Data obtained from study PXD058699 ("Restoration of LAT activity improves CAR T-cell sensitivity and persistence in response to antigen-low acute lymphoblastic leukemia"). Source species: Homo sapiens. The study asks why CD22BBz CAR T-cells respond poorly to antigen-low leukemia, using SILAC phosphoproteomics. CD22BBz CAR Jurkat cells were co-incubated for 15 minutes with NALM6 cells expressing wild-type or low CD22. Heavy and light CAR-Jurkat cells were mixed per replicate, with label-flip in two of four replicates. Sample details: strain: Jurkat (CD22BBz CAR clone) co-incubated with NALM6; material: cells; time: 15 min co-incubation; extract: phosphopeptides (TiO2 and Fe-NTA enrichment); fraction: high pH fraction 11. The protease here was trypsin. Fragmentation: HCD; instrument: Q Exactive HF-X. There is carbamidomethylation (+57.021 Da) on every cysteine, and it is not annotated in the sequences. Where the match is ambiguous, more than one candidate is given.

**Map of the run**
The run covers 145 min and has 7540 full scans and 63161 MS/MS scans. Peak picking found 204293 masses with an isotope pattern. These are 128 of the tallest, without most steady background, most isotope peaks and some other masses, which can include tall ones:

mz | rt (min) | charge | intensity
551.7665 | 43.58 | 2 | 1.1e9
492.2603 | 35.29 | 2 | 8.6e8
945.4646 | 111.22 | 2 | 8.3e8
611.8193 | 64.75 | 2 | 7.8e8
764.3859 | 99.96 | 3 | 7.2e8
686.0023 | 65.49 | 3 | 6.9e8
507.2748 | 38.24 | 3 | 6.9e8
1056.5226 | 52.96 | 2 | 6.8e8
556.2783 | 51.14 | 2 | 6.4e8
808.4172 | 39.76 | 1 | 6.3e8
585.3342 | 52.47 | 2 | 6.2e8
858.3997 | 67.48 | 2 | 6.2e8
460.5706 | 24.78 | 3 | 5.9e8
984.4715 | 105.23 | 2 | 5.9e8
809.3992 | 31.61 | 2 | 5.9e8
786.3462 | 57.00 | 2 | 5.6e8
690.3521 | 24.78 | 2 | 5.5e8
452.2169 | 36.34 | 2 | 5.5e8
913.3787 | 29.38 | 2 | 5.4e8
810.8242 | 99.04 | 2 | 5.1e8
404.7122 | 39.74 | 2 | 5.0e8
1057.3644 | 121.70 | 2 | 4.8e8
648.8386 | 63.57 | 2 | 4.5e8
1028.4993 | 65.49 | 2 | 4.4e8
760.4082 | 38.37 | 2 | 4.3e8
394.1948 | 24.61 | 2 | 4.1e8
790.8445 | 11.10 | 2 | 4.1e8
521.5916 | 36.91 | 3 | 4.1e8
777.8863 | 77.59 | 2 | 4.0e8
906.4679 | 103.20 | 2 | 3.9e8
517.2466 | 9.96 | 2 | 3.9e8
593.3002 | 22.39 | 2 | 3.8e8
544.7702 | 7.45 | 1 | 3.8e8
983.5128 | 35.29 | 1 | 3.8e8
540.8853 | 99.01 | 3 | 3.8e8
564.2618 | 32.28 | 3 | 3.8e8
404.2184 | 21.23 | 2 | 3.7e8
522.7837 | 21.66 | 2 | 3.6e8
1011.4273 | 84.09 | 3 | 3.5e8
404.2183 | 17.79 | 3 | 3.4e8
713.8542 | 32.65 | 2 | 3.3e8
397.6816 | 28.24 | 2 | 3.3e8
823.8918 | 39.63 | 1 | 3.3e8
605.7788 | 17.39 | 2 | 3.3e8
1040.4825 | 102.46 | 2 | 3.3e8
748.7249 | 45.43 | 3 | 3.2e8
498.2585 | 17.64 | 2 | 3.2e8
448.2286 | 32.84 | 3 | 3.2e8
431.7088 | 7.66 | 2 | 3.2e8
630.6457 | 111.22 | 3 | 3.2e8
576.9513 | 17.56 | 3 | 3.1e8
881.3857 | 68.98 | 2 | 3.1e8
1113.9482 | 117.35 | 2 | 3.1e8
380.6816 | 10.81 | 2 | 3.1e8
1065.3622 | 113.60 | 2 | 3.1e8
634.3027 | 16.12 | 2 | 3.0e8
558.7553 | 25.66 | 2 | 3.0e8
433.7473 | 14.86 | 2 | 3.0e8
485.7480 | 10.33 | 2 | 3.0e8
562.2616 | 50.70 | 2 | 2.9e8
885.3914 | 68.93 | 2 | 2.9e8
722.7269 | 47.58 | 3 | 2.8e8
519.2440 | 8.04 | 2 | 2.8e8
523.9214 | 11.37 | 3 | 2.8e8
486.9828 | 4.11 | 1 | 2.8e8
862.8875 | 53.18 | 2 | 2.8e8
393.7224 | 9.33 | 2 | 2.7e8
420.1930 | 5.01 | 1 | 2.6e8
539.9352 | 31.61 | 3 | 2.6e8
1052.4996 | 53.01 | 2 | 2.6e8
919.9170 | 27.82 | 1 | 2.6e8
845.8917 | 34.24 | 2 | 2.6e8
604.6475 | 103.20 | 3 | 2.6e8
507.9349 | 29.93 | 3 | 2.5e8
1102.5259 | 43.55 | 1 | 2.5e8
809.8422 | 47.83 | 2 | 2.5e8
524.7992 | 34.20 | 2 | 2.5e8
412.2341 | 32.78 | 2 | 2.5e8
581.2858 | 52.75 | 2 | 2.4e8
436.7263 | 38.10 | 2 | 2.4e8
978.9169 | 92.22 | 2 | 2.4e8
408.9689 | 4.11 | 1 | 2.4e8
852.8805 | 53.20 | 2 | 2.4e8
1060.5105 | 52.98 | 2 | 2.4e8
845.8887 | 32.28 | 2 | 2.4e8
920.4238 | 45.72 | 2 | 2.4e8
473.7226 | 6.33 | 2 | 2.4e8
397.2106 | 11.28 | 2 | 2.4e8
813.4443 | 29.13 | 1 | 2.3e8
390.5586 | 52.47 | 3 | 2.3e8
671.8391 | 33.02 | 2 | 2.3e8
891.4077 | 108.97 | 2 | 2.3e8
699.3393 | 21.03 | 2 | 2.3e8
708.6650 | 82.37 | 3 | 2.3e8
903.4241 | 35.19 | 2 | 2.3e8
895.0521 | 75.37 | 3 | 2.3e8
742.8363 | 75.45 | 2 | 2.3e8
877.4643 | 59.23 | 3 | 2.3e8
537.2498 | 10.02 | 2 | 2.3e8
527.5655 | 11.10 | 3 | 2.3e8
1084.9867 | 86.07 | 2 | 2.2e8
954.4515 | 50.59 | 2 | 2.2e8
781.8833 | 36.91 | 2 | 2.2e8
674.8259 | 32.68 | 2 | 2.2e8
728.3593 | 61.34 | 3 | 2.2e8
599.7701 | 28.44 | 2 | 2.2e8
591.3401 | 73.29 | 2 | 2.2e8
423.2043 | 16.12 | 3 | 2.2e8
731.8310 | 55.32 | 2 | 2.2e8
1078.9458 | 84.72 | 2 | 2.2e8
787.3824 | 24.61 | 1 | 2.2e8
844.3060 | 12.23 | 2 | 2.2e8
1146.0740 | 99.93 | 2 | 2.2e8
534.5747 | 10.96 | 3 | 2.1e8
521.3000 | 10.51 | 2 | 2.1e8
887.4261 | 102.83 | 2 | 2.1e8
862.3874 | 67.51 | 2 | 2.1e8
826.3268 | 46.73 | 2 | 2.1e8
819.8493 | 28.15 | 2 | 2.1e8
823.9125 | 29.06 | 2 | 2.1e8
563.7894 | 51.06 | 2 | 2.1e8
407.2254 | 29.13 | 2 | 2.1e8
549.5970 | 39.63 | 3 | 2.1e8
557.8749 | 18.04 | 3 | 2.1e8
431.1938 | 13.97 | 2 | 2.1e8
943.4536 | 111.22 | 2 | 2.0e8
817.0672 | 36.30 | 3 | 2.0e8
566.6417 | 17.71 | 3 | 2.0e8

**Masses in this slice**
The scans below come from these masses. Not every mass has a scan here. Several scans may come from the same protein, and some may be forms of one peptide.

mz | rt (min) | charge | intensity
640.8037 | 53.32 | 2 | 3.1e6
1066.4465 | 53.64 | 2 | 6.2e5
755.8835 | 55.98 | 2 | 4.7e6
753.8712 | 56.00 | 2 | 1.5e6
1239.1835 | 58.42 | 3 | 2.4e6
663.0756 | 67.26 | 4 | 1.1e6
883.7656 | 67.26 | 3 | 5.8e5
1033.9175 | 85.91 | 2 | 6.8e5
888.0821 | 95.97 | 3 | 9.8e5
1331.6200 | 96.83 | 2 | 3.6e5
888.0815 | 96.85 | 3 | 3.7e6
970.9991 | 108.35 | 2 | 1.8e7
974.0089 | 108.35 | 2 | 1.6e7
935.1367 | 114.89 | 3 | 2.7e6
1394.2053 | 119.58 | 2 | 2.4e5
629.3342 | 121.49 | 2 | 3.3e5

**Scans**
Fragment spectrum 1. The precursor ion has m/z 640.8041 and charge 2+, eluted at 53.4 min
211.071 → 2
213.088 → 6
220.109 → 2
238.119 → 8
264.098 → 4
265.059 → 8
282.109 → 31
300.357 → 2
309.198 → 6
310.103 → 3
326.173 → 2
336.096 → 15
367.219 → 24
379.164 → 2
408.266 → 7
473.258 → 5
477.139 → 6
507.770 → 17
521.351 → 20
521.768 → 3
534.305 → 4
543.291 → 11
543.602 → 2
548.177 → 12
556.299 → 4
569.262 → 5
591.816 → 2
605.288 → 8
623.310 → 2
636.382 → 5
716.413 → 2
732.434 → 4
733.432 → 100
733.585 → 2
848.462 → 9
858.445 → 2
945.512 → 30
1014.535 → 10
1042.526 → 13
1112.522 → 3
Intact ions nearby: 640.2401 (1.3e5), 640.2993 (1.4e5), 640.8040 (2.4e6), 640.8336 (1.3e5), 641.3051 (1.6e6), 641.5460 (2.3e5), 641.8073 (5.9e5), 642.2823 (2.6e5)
Shortlist:
- APS[+79.9663]PDPDLVQR[+6.0201] (prob. 0.99)
Peak labels:
* 213.088 = PD internal
* 238.119 = b3-H3PO4
* 265.059 = PS[+79.9663] internal
* 309.198 = y2
* 326.173 = PDL internal
* 336.096 = b3
* 367.219 = y6++
* 408.266 = y3
* 473.258 = y8++
* 477.139 = PS[+79.9663]PD internal
* 507.770 = y9-H3PO4++
* 521.351 = y4
* 548.177 = b5
* 556.299 = y10-H3PO4++
* 591.816 = precursor-H3PO4++
* 605.288 = y10++
* 636.382 = y5
* 716.413 = y6-NH3
* 733.432 = y6
* 848.462 = y7
* 945.512 = y8
* 1014.535 = y9-H3PO4
* 1112.522 = y9

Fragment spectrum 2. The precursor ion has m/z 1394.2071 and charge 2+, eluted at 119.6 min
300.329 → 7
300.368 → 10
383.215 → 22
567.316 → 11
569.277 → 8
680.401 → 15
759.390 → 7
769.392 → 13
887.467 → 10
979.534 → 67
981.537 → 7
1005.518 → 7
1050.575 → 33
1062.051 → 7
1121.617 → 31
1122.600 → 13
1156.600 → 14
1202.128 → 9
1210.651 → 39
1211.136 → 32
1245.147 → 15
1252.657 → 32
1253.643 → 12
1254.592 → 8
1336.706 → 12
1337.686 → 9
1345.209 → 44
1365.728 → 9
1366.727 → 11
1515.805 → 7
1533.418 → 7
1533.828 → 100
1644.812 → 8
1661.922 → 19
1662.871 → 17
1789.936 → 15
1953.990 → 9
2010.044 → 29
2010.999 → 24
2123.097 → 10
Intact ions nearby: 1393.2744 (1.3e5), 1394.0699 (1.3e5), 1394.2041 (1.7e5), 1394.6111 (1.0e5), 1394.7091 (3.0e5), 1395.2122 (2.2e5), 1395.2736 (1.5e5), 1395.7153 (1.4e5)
Shortlist:
- SLS[+79.9663]PSLLGYQQPALMAAPLSLADAHR (prob. 0.80)
- S[+79.9663]LSPSLLGYQQPALMAAPLSLADAHR (prob. 0.15)
Positional isomers that this scan does not fully resolve.
Peak labels (top candidate):
* 383.215 = y3
* 567.316 = b6-H3PO4
* 569.277 = y5
* 680.401 = b7-H3PO4
* 769.392 = y7
* 979.534 = y9
* 1005.518 = y19++
* 1050.575 = y10
* 1062.051 = y20++
* 1121.617 = y11
* 1156.600 = b11-H3PO4
* 1202.128 = y23-NH3++
* 1210.651 = y23++
* 1245.147 = y24-H3PO4++
* 1252.657 = y12
* 1253.643 = b12-H3PO4
* 1254.592 = b11
* 1345.209 = precursor-H3PO4++
* 1365.728 = y13
* 1366.727 = y13 isotope
* 1515.805 = y15-H2O
* 1533.828 = y15
* 1789.936 = y17
* 2010.044 = y19
* 2123.097 = y20

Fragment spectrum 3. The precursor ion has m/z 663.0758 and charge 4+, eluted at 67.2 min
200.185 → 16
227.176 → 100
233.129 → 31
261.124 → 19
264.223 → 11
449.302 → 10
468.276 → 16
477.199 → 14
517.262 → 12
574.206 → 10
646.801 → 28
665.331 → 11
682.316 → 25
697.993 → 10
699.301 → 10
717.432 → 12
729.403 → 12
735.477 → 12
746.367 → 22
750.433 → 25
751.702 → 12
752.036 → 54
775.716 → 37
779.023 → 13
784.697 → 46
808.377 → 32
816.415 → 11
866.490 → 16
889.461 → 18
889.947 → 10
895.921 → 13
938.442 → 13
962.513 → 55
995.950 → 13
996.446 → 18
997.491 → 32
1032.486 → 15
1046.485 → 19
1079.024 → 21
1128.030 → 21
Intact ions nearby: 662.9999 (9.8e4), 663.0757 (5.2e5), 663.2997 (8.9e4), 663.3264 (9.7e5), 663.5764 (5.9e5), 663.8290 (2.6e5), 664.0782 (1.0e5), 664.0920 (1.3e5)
Shortlist:
- ILAPYTDFHYR[+6.0201]HS[+79.9663]PDTAEGQLK[+4.0251] (prob. 0.90)
Peak labels:
* 227.176 = b2
* 233.129 = PY-CO internal
* 261.124 = PY internal
* 264.223 = y2
* 449.302 = y4
* 477.199 = PYTD internal
* 697.993 = y17+++
* 750.433 = y7
* 784.697 = y19+++
* 808.377 = y20+++
* 889.461 = y15-H3PO4++
* 938.442 = y15++
* 962.513 = y9
* 997.491 = y17-H3PO4++
* 1046.485 = y17++
* 1079.024 = y18-H3PO4++

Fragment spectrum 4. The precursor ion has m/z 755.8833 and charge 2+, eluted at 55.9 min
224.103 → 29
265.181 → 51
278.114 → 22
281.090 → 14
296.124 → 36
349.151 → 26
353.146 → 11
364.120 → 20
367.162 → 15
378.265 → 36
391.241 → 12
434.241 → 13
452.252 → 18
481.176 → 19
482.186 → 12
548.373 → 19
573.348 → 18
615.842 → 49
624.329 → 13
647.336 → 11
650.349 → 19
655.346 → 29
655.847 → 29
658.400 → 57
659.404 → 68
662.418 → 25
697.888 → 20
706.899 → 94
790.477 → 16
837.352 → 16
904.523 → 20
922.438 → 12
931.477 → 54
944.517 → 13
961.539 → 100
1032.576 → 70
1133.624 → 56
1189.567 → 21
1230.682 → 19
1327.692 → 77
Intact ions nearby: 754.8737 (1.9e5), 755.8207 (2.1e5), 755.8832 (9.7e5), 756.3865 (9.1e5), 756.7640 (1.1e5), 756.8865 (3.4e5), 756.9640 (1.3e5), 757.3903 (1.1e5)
Shortlist:
- IS[+79.9663]PTAGNQNGLLNK[+4.0251] (prob. 0.99)
Peak labels:
* 265.181 = y2
* 281.090 = b2
* 378.265 = y3
* 452.252 = b5-H3PO4
* 548.373 = y5
* 615.842 = y12++
* 650.349 = y13-H3PO4++
* 662.418 = y6
* 706.899 = precursor-H3PO4++
* 790.477 = y7
* 904.523 = y8
* 922.438 = b10-H3PO4
* 944.517 = y9-NH3
* 961.539 = y9
* 1032.576 = y10
* 1133.624 = y11
* 1230.682 = y12

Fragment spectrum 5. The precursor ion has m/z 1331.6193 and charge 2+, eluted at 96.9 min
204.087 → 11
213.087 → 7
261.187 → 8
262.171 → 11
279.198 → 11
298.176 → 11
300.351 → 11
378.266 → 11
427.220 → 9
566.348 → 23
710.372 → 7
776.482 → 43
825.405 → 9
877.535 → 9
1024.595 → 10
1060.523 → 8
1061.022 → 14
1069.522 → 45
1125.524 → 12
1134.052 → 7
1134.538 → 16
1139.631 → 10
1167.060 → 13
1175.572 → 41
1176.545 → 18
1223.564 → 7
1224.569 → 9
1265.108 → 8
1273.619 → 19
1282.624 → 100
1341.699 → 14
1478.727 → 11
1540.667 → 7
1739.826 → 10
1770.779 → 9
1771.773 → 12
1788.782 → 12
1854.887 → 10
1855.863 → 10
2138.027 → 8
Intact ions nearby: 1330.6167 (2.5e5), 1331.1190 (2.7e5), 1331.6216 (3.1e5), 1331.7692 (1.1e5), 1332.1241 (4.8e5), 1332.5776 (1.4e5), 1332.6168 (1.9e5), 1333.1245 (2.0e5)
Shortlist:
- TLT[+79.9663]EPSVDFNHSDDFTPISTVQK[+4.0251] (prob. 0.85)
- T[+79.9663]LTEPSVDFNHSDDFTPISTVQK[+4.0251] (prob. 0.15)
Positional isomers that this scan does not fully resolve.
Peak labels (top candidate):
* 261.187 = y2-H2O
* 262.171 = y2-NH3
* 279.198 = y2
* 298.176 = b3-H3PO4
* 378.266 = y3
* 427.220 = b4-H3PO4
* 566.348 = y5
* 710.372 = b7-H3PO4
* 776.482 = y7
* 825.405 = b8-H3PO4
* 877.535 = y8
* 1024.595 = y9
* 1060.523 = y19-H2O++
* 1061.022 = y19-NH3++
* 1069.522 = y19++
* 1125.524 = y20-NH3++
* 1134.052 = y20++
* 1139.631 = y10
* 1175.572 = y21-H3PO4++
* 1223.564 = b11-H3PO4
* 1224.569 = y21++
* 1282.624 = precursor-H3PO4++
* 1341.699 = y12
* 1478.727 = y13
* 1540.667 = b14-H3PO4
* 1739.826 = y15
* 1788.782 = b16-H3PO4
* 1854.887 = y16
* 2138.027 = y19

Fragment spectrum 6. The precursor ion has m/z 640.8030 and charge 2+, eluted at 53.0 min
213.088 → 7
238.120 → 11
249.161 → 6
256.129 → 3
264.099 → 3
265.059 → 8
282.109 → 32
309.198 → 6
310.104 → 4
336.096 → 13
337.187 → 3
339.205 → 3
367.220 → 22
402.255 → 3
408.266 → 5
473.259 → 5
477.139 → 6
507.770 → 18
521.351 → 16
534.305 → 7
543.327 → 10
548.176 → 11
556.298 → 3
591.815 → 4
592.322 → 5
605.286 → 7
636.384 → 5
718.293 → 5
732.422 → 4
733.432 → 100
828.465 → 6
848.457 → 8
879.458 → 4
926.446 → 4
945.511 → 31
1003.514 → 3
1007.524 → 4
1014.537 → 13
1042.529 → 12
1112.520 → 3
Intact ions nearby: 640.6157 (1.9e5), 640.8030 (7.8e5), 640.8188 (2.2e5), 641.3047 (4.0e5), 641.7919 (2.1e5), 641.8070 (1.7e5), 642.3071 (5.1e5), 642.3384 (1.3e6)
Same precursor as scan 1 and at about the same time. Recurring here: that scan's y5, y6, y6++, y7, y8, y8++, y9 and y10++.
Shortlist:
- APS[+79.9663]PDPDLVQR[+6.0201] (prob. 0.99)
Peak labels:
* 213.088 = PD internal
* 238.120 = b3-H3PO4
* 265.059 = PS[+79.9663] internal
* 309.198 = y2
* 336.096 = b3
* 367.220 = y6++
* 408.266 = y3
* 473.259 = y8++
* 477.139 = PS[+79.9663]PD internal
* 507.770 = y9-H3PO4++
* 521.351 = y4
* 548.176 = b5
* 556.298 = y10-H3PO4++
* 591.815 = precursor-H3PO4++
* 592.322 = precursor-H3PO4++ isotope
* 605.286 = y10++
* 636.384 = y5
* 733.432 = y6
* 848.457 = y7
* 945.511 = y8
* 1014.537 = y9-H3PO4
* 1112.520 = y9

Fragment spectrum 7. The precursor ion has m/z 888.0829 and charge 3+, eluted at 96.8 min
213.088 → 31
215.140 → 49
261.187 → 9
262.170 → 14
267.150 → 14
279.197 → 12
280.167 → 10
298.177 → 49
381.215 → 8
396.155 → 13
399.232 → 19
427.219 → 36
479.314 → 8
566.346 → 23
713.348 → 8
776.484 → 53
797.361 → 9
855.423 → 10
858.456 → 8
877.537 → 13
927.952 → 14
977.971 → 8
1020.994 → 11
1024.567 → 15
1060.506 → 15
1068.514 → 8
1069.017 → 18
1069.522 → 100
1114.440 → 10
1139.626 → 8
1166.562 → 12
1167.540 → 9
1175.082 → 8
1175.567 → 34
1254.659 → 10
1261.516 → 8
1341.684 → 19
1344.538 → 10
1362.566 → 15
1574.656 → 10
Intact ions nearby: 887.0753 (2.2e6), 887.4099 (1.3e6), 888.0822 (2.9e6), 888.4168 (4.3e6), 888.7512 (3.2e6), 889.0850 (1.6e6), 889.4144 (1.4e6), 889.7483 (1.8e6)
Same neutral mass as scan 5, in a different charge state and at about the same time. Shared peaks include scan 5's y2, y5, y7, y8, y10, y12 and y19++.
Shortlist:
- TLT[+79.9663]EPSVDFNHSDDFTPISTVQK[+4.0251] (prob. 0.98)
Peak labels:
* 215.140 = b2
* 261.187 = y2-H2O
* 262.170 = y2-NH3
* 279.197 = y2
* 298.177 = b3-H3PO4
* 396.155 = b3
* 427.219 = b4-H3PO4
* 479.314 = y4
* 566.346 = y5
* 776.484 = y7
* 855.423 = precursor-H3PO4+++
* 877.537 = y8
* 927.952 = y16++
* 1020.994 = y18++
* 1060.506 = y19-H2O++
* 1069.522 = y19++
* 1139.626 = y10
* 1175.567 = y21-H3PO4++
* 1254.659 = y11
* 1341.684 = y12

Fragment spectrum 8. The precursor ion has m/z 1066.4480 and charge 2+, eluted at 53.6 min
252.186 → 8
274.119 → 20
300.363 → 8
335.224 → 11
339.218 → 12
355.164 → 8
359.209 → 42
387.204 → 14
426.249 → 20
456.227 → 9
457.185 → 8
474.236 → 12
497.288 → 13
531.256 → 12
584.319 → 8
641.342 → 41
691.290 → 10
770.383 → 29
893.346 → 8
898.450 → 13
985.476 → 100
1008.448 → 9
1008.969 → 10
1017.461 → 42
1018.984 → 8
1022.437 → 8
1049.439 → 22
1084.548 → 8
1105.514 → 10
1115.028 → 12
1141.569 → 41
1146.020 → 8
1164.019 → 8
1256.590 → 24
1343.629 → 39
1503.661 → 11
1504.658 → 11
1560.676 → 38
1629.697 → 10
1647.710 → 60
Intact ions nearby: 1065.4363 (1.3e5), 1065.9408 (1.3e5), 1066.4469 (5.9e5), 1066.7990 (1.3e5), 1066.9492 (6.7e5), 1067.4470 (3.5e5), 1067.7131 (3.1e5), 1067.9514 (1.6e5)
Shortlist:
- FS[+79.9663]GISGCSDGVSQEGSASSTK[+4.0251] (prob. 0.99)
Peak labels:
* 252.186 = y2
* 274.119 = b3-H3PO4
* 339.218 = y3
* 387.204 = b4-H3PO4
* 426.249 = y4
* 474.236 = b5-H3PO4
* 497.288 = y5
* 531.256 = b6-H3PO4
* 584.319 = y6
* 641.342 = y7
* 691.290 = b7-H3PO4
* 770.383 = y8
* 893.346 = b9-H3PO4
* 898.450 = y9
* 985.476 = y10
* 1017.461 = precursor-H3PO4++
* 1049.439 = b11-H3PO4
* 1084.548 = y11
* 1141.569 = y12
* 1256.590 = y13
* 1343.629 = y14
* 1503.661 = y15
* 1504.658 = y15 isotope
* 1560.676 = y16
* 1629.697 = y17-H2O
* 1647.710 = y17

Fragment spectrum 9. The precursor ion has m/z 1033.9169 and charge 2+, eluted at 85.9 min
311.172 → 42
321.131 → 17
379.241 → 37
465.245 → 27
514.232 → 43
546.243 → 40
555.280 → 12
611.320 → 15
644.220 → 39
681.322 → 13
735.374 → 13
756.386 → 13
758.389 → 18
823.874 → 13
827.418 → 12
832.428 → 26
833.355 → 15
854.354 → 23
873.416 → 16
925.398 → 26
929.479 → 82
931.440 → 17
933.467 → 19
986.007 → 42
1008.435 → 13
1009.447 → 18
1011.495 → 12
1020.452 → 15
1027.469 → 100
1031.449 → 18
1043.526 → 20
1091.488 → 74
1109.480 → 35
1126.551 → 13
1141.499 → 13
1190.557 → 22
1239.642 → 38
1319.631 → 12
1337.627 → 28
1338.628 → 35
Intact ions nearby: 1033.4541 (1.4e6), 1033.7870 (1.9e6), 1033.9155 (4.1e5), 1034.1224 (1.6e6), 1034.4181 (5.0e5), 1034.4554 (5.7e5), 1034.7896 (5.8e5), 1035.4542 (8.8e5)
Shortlist:
- S[+79.9663]VSENS[+79.9663]LVAM[+15.9949]DFSGQTGR[+6.0201] (prob. 0.60)
- SVS[+79.9663]ENS[+79.9663]LVAM[+15.9949]DFSGQTGR[+6.0201] (prob. 0.15)
- S[+79.9663]VS[+79.9663]ENSLVAM[+15.9949]DFSGQTGR[+6.0201] (prob. 0.10)
Positional isomers that this scan does not fully resolve.
Peak labels (top candidate):
* 546.243 = y10++
* 611.320 = y6
* 758.389 = y7
* 873.416 = y8
* 1020.452 = y9
* 1091.488 = y10
* 1126.551 = y11-CH4SO
* 1190.557 = y11
* 1239.642 = y12-CH4SO

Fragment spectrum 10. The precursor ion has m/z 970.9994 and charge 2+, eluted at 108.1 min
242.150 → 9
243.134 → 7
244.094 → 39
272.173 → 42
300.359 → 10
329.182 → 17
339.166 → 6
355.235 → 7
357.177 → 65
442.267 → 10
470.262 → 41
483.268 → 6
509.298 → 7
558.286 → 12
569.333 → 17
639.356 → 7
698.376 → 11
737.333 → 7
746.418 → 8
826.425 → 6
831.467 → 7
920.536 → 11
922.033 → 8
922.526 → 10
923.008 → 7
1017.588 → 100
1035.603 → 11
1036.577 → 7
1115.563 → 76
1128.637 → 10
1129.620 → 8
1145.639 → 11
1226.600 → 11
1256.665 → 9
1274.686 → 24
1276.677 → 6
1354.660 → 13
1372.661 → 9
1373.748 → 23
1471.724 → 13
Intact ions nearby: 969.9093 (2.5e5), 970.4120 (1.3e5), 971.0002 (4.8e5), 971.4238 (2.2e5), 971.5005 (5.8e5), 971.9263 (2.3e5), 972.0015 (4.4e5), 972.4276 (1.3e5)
Shortlist:
- DAGLLVEQPPLAGVAAS[+79.9663]PR (prob. 0.99)
Peak labels:
* 242.150 = AGL internal
* 244.094 = b3
* 272.173 = y2
* 329.182 = a4
* 339.166 = b4-H2O
* 355.235 = AGLL internal
* 357.177 = b4
* 442.267 = a5
* 470.262 = b5
* 483.268 = y5-H3PO4
* 509.298 = y11-H3PO4++
* 558.286 = y11++
* 569.333 = b6
* 639.356 = y7-H3PO4
* 698.376 = b7
* 737.333 = y7
* 826.425 = b8
* 920.536 = y10-H3PO4
* 1017.588 = y11-H3PO4
* 1115.563 = y11
* 1145.639 = y12-H3PO4
* 1226.600 = y12-NH3
* 1274.686 = y13-H3PO4
* 1354.660 = y13-H2O
* 1372.661 = y13
* 1373.748 = y14-H3PO4
* 1471.724 = y14

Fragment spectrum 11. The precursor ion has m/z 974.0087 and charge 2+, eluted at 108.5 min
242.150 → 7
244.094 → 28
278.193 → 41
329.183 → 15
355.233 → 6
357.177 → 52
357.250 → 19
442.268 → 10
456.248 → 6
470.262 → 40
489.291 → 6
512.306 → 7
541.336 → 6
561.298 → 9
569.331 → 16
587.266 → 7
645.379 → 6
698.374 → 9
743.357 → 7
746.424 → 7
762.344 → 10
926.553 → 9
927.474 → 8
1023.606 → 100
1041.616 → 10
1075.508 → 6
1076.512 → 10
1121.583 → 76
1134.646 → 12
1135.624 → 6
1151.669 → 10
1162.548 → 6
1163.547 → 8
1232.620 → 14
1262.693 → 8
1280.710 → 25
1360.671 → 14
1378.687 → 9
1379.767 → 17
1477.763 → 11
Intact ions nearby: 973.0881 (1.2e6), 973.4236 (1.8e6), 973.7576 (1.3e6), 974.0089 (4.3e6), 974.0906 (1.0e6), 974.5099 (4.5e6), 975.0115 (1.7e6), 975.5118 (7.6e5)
Relative to scan 10, this peptide measures about 6.02 Da heavier. Shared peaks include that scan's b3, b4, b5, b6 and b7. Shifted by that mass, divided by the ion's charge: scan 10's y2 to 278.193, y7 to 743.357, y11 to 1121.583, y11++ to 561.298, y13 to 1378.687.
Shortlist:
- DAGLLVEQPPLAGVAAS[+79.9663]PR[+6.0201] (prob. 0.99)
Peak labels:
* 242.150 = AGL internal
* 244.094 = b3
* 278.193 = y2
* 329.183 = a4
* 355.233 = AGLL internal
* 357.177 = b4
* 442.268 = a5
* 470.262 = b5
* 489.291 = y5-H3PO4
* 512.306 = y11-H3PO4++
* 541.336 = a6
* 561.298 = y11++
* 569.331 = b6
* 587.266 = y5
* 645.379 = y7-H3PO4
* 698.374 = b7
* 743.357 = y7
* 926.553 = y10-H3PO4
* 927.474 = y9
* 1023.606 = y11-H3PO4
* 1121.583 = y11
* 1151.669 = y12-H3PO4
* 1232.620 = y12-NH3
* 1280.710 = y13-H3PO4
* 1360.671 = y13-H2O
* 1378.687 = y13
* 1379.767 = y14-H3PO4
* 1477.763 = y14

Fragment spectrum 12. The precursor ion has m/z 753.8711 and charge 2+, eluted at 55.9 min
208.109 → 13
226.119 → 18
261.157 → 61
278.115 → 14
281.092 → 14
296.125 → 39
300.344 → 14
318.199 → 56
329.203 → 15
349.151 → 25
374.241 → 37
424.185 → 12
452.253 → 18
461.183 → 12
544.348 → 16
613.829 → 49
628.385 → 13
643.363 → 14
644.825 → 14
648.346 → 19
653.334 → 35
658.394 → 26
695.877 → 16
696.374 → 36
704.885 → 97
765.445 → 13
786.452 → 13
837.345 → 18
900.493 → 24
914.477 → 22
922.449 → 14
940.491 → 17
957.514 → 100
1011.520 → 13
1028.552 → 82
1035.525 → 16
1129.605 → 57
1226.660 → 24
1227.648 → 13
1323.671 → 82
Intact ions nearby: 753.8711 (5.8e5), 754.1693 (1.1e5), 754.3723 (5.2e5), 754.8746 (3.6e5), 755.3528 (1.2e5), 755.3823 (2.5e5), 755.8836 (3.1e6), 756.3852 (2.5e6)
Against scan 4, the neutral mass is about 4.02 Da lighter. Shared peaks include that scan's b2. Shifted by that mass: that scan's y2 to 261.157, y3 to 374.241, y5 to 544.348, y6 to 658.394, y7 to 786.452.
Shortlist:
- IS[+79.9663]PTAGNQNGLLNK (prob. 0.99)
Peak labels:
* 261.157 = y2
* 281.092 = b2
* 374.241 = y3
* 452.253 = b5-H3PO4
* 461.183 = b4-H2O
* 544.348 = y5
* 613.829 = y12++
* 648.346 = y13-H3PO4++
* 658.394 = y6
* 704.885 = precursor-H3PO4++
* 786.452 = y7
* 900.493 = y8
* 922.449 = b10-H3PO4
* 940.491 = y9-NH3
* 957.514 = y9
* 1011.520 = y10-NH3
* 1028.552 = y10
* 1035.525 = b11-H3PO4
* 1129.605 = y11
* 1226.660 = y12

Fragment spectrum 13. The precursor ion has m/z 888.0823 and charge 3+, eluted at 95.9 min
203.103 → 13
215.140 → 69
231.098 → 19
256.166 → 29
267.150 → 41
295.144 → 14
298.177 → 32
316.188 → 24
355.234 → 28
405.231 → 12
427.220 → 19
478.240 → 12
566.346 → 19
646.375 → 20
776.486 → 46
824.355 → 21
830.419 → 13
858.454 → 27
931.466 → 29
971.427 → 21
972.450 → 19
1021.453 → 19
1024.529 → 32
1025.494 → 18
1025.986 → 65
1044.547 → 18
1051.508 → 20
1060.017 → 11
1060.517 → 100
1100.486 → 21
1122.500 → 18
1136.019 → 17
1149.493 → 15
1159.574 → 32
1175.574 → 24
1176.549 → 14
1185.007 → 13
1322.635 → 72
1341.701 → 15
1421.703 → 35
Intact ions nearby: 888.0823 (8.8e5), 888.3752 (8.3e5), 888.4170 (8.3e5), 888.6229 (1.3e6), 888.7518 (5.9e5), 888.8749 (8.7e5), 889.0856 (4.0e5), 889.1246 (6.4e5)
Shortlist:
- TLTEPSVDFNHSDDFT[+79.9663]PISTVQK[+4.0251] (prob. 0.25)
- TLTEPS[+79.9663]VDFNHSDDFTPISTVQK[+4.0251] (prob. 0.25)
- TLTEPSVDFNHS[+79.9663]DDFTPISTVQK[+4.0251] (prob. 0.05)
Positional isomers that this scan does not fully resolve.
Peak labels (top candidate):
* 215.140 = b2
* 298.177 = b3-H2O
* 316.188 = b3
* 427.220 = b4-H2O
* 566.346 = y5
* 776.486 = y7
* 972.450 = b9-H2O
* 1060.517 = y19-H3PO4++
* 1100.486 = y19-H2O++
* 1175.574 = y21-H3PO4++

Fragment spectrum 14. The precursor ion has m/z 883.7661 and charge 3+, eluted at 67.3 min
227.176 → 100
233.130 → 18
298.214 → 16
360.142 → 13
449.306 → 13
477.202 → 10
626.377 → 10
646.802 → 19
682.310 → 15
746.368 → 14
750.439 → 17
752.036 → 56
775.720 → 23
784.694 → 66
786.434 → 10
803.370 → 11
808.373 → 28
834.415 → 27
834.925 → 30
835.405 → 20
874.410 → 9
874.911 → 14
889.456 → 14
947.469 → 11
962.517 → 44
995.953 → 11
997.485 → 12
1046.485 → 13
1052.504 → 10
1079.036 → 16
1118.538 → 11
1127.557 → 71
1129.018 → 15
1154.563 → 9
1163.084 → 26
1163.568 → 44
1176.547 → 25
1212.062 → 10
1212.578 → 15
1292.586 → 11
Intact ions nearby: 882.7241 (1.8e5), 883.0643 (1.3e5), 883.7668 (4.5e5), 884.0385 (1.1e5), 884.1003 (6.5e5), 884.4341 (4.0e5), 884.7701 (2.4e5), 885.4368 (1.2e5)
The same neutral mass as scan 3, at another charge and at about the same time. Recurring here: that scan's b2, y4, y7, y9, y17++, y19+++ and y20+++.
Shortlist:
- ILAPYTDFHYR[+6.0201]HS[+79.9663]PDTAEGQLK[+4.0251] (prob. 0.90)
Peak labels:
* 227.176 = b2
* 298.214 = b3
* 449.306 = y4
* 477.202 = PYTD internal
* 750.439 = y7
* 784.694 = y19+++
* 808.373 = y20+++
* 889.456 = y15-H3PO4++
* 962.517 = y9
* 995.953 = y16++
* 997.485 = y17-H3PO4++
* 1046.485 = y17++
* 1079.036 = y18-H3PO4++
* 1127.557 = y19-H3PO4++
* 1163.084 = y20-H3PO4++
* 1176.547 = y19++
* 1212.062 = y20++

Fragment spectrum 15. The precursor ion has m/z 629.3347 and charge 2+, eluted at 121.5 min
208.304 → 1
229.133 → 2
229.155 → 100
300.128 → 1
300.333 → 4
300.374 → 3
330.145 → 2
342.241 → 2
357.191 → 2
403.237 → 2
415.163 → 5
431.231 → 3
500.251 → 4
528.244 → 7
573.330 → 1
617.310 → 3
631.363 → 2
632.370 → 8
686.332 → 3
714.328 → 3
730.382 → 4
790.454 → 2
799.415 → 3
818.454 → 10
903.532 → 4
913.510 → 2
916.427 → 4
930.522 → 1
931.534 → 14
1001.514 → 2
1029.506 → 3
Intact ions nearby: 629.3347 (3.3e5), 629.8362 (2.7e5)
Shortlist:
- K[+4.0251]S[+79.9663]PYGLWIPI (prob. 0.70)
Peak labels:
* 229.155 = y2
* 300.128 = b2
* 342.241 = y3
* 357.191 = GLW internal
* 431.231 = PYGL internal
* 617.310 = PYGLW internal
* 632.370 = b6-H3PO4
* 818.454 = b7-H3PO4
* 916.427 = b7
* 931.534 = b8-H3PO4
* 1001.514 = a8
* 1029.506 = b8

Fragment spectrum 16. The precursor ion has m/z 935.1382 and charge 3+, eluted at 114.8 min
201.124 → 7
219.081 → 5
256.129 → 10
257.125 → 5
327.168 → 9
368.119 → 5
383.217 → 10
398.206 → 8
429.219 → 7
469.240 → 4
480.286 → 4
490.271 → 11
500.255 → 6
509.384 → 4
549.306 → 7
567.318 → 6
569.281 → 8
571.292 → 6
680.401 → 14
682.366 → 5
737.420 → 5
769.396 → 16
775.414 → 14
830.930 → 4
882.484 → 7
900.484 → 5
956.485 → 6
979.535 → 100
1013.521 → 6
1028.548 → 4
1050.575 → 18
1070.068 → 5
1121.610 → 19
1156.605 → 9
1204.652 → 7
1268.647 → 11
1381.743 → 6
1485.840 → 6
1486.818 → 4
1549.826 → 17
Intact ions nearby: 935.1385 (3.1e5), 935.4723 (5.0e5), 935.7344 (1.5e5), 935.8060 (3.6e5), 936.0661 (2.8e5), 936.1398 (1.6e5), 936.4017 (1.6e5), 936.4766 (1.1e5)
Shortlist:
- SLS[+79.9663]PSLLGYQQPALM[+15.9949]AAPLSLADAHR (prob. 0.85)
- SLSPS[+79.9663]LLGYQQPALM[+15.9949]AAPLSLADAHR (prob. 0.10)
Positional isomers that this scan does not fully resolve.
Peak labels (top candidate):
* 201.124 = b2
* 219.081 = M[+15.9949]A internal
* 257.125 = QQ internal
* 368.119 = b3
* 383.217 = y3
* 429.219 = PALM[+15.9949] internal
* 490.271 = y9++
* 500.255 = PALM[+15.9949]A internal
* 567.318 = b6-H3PO4
* 569.281 = y5
* 571.292 = PALM[+15.9949]AA internal
* 680.401 = b7-H3PO4
* 682.366 = y6
* 737.420 = b8-H3PO4
* 769.396 = y7
* 775.414 = y15++
* 830.930 = y16-NH3++
* 882.484 = y8
* 900.484 = b9-H3PO4
* 979.535 = y9
* 1013.521 = y19++
* 1028.548 = b10-H3PO4
* 1050.575 = y10
* 1070.068 = y20++
* 1121.610 = y11
* 1156.605 = b11-H3PO4
* 1204.652 = y12-CH4SO
* 1268.647 = y12
* 1381.743 = y13
* 1549.826 = y15

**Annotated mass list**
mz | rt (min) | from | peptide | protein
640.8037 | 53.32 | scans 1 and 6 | APS[+79.9663]PDPDLVQR[+6.0201] | AUTS2
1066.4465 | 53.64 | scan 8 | FS[+79.9663]GISGCSDGVSQEGSASSTK[+4.0251] | RICTOR
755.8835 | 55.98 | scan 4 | IS[+79.9663]PTAGNQNGLLNK[+4.0251] | AUTS2
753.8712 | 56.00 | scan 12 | IS[+79.9663]PTAGNQNGLLNK | AUTS2
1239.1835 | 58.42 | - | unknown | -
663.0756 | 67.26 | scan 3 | ILAPYTDFHYR[+6.0201]HS[+79.9663]PDTAEGQLK[+4.0251] | RICTOR
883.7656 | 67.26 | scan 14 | ILAPYTDFHYR[+6.0201]HS[+79.9663]PDTAEGQLK[+4.0251] | RICTOR
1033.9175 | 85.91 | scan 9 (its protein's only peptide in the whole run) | S[+79.9663]VSENS[+79.9663]LVAM[+15.9949]DFSGQTGR[+6.0201] (site uncertain) | GRB10 (rests on one peptide)
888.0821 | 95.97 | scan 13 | TLTEPSVDFNHSDDFT[+79.9663]PISTVQK[+4.0251] (only a guess) | RICTOR, if the peptide is right
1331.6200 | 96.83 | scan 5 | TLT[+79.9663]EPSVDFNHSDDFTPISTVQK[+4.0251] (site uncertain) | RICTOR
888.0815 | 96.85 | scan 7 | TLT[+79.9663]EPSVDFNHSDDFTPISTVQK[+4.0251] | RICTOR
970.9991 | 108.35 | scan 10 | DAGLLVEQPPLAGVAAS[+79.9663]PR | NFATC2
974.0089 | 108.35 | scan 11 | DAGLLVEQPPLAGVAAS[+79.9663]PR[+6.0201] | NFATC2
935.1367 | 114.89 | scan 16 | SLS[+79.9663]PSLLGYQQPALM[+15.9949]AAPLSLADAHR (site uncertain) | NFATC2
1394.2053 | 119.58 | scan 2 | SLS[+79.9663]PSLLGYQQPALMAAPLSLADAHR (site uncertain) | NFATC2
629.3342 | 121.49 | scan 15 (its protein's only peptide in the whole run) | K[+4.0251]S[+79.9663]PYGLWIPI (uncertain) | RSRP1, if the peptide is right (rests on one peptide)

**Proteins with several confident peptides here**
- Scans 1, 4, 6 and 12: 2 peptides of Autism susceptibility gene 2 protein (AUTS2, Q8WXX7). These scans cover residues 317-327 and 1197-1210 of its 1259 residues.
- Scans 2, 10, 11 and 16: 2 peptides of Nuclear factor of activated T-cells, cytoplasmic 2 (NFATC2, Q13469). These scans cover residues 132-150 and 757-782 of its 925 residues.
- Scans 3, 5, 7, 8 and 14: 3 peptides of Rapamycin-insensitive companion of mTOR (RICTOR, Q6R327). These scans cover residues 253-274, 1133-1155 and 1570-1590 of its 1708 residues. Scan 13 may belong here too.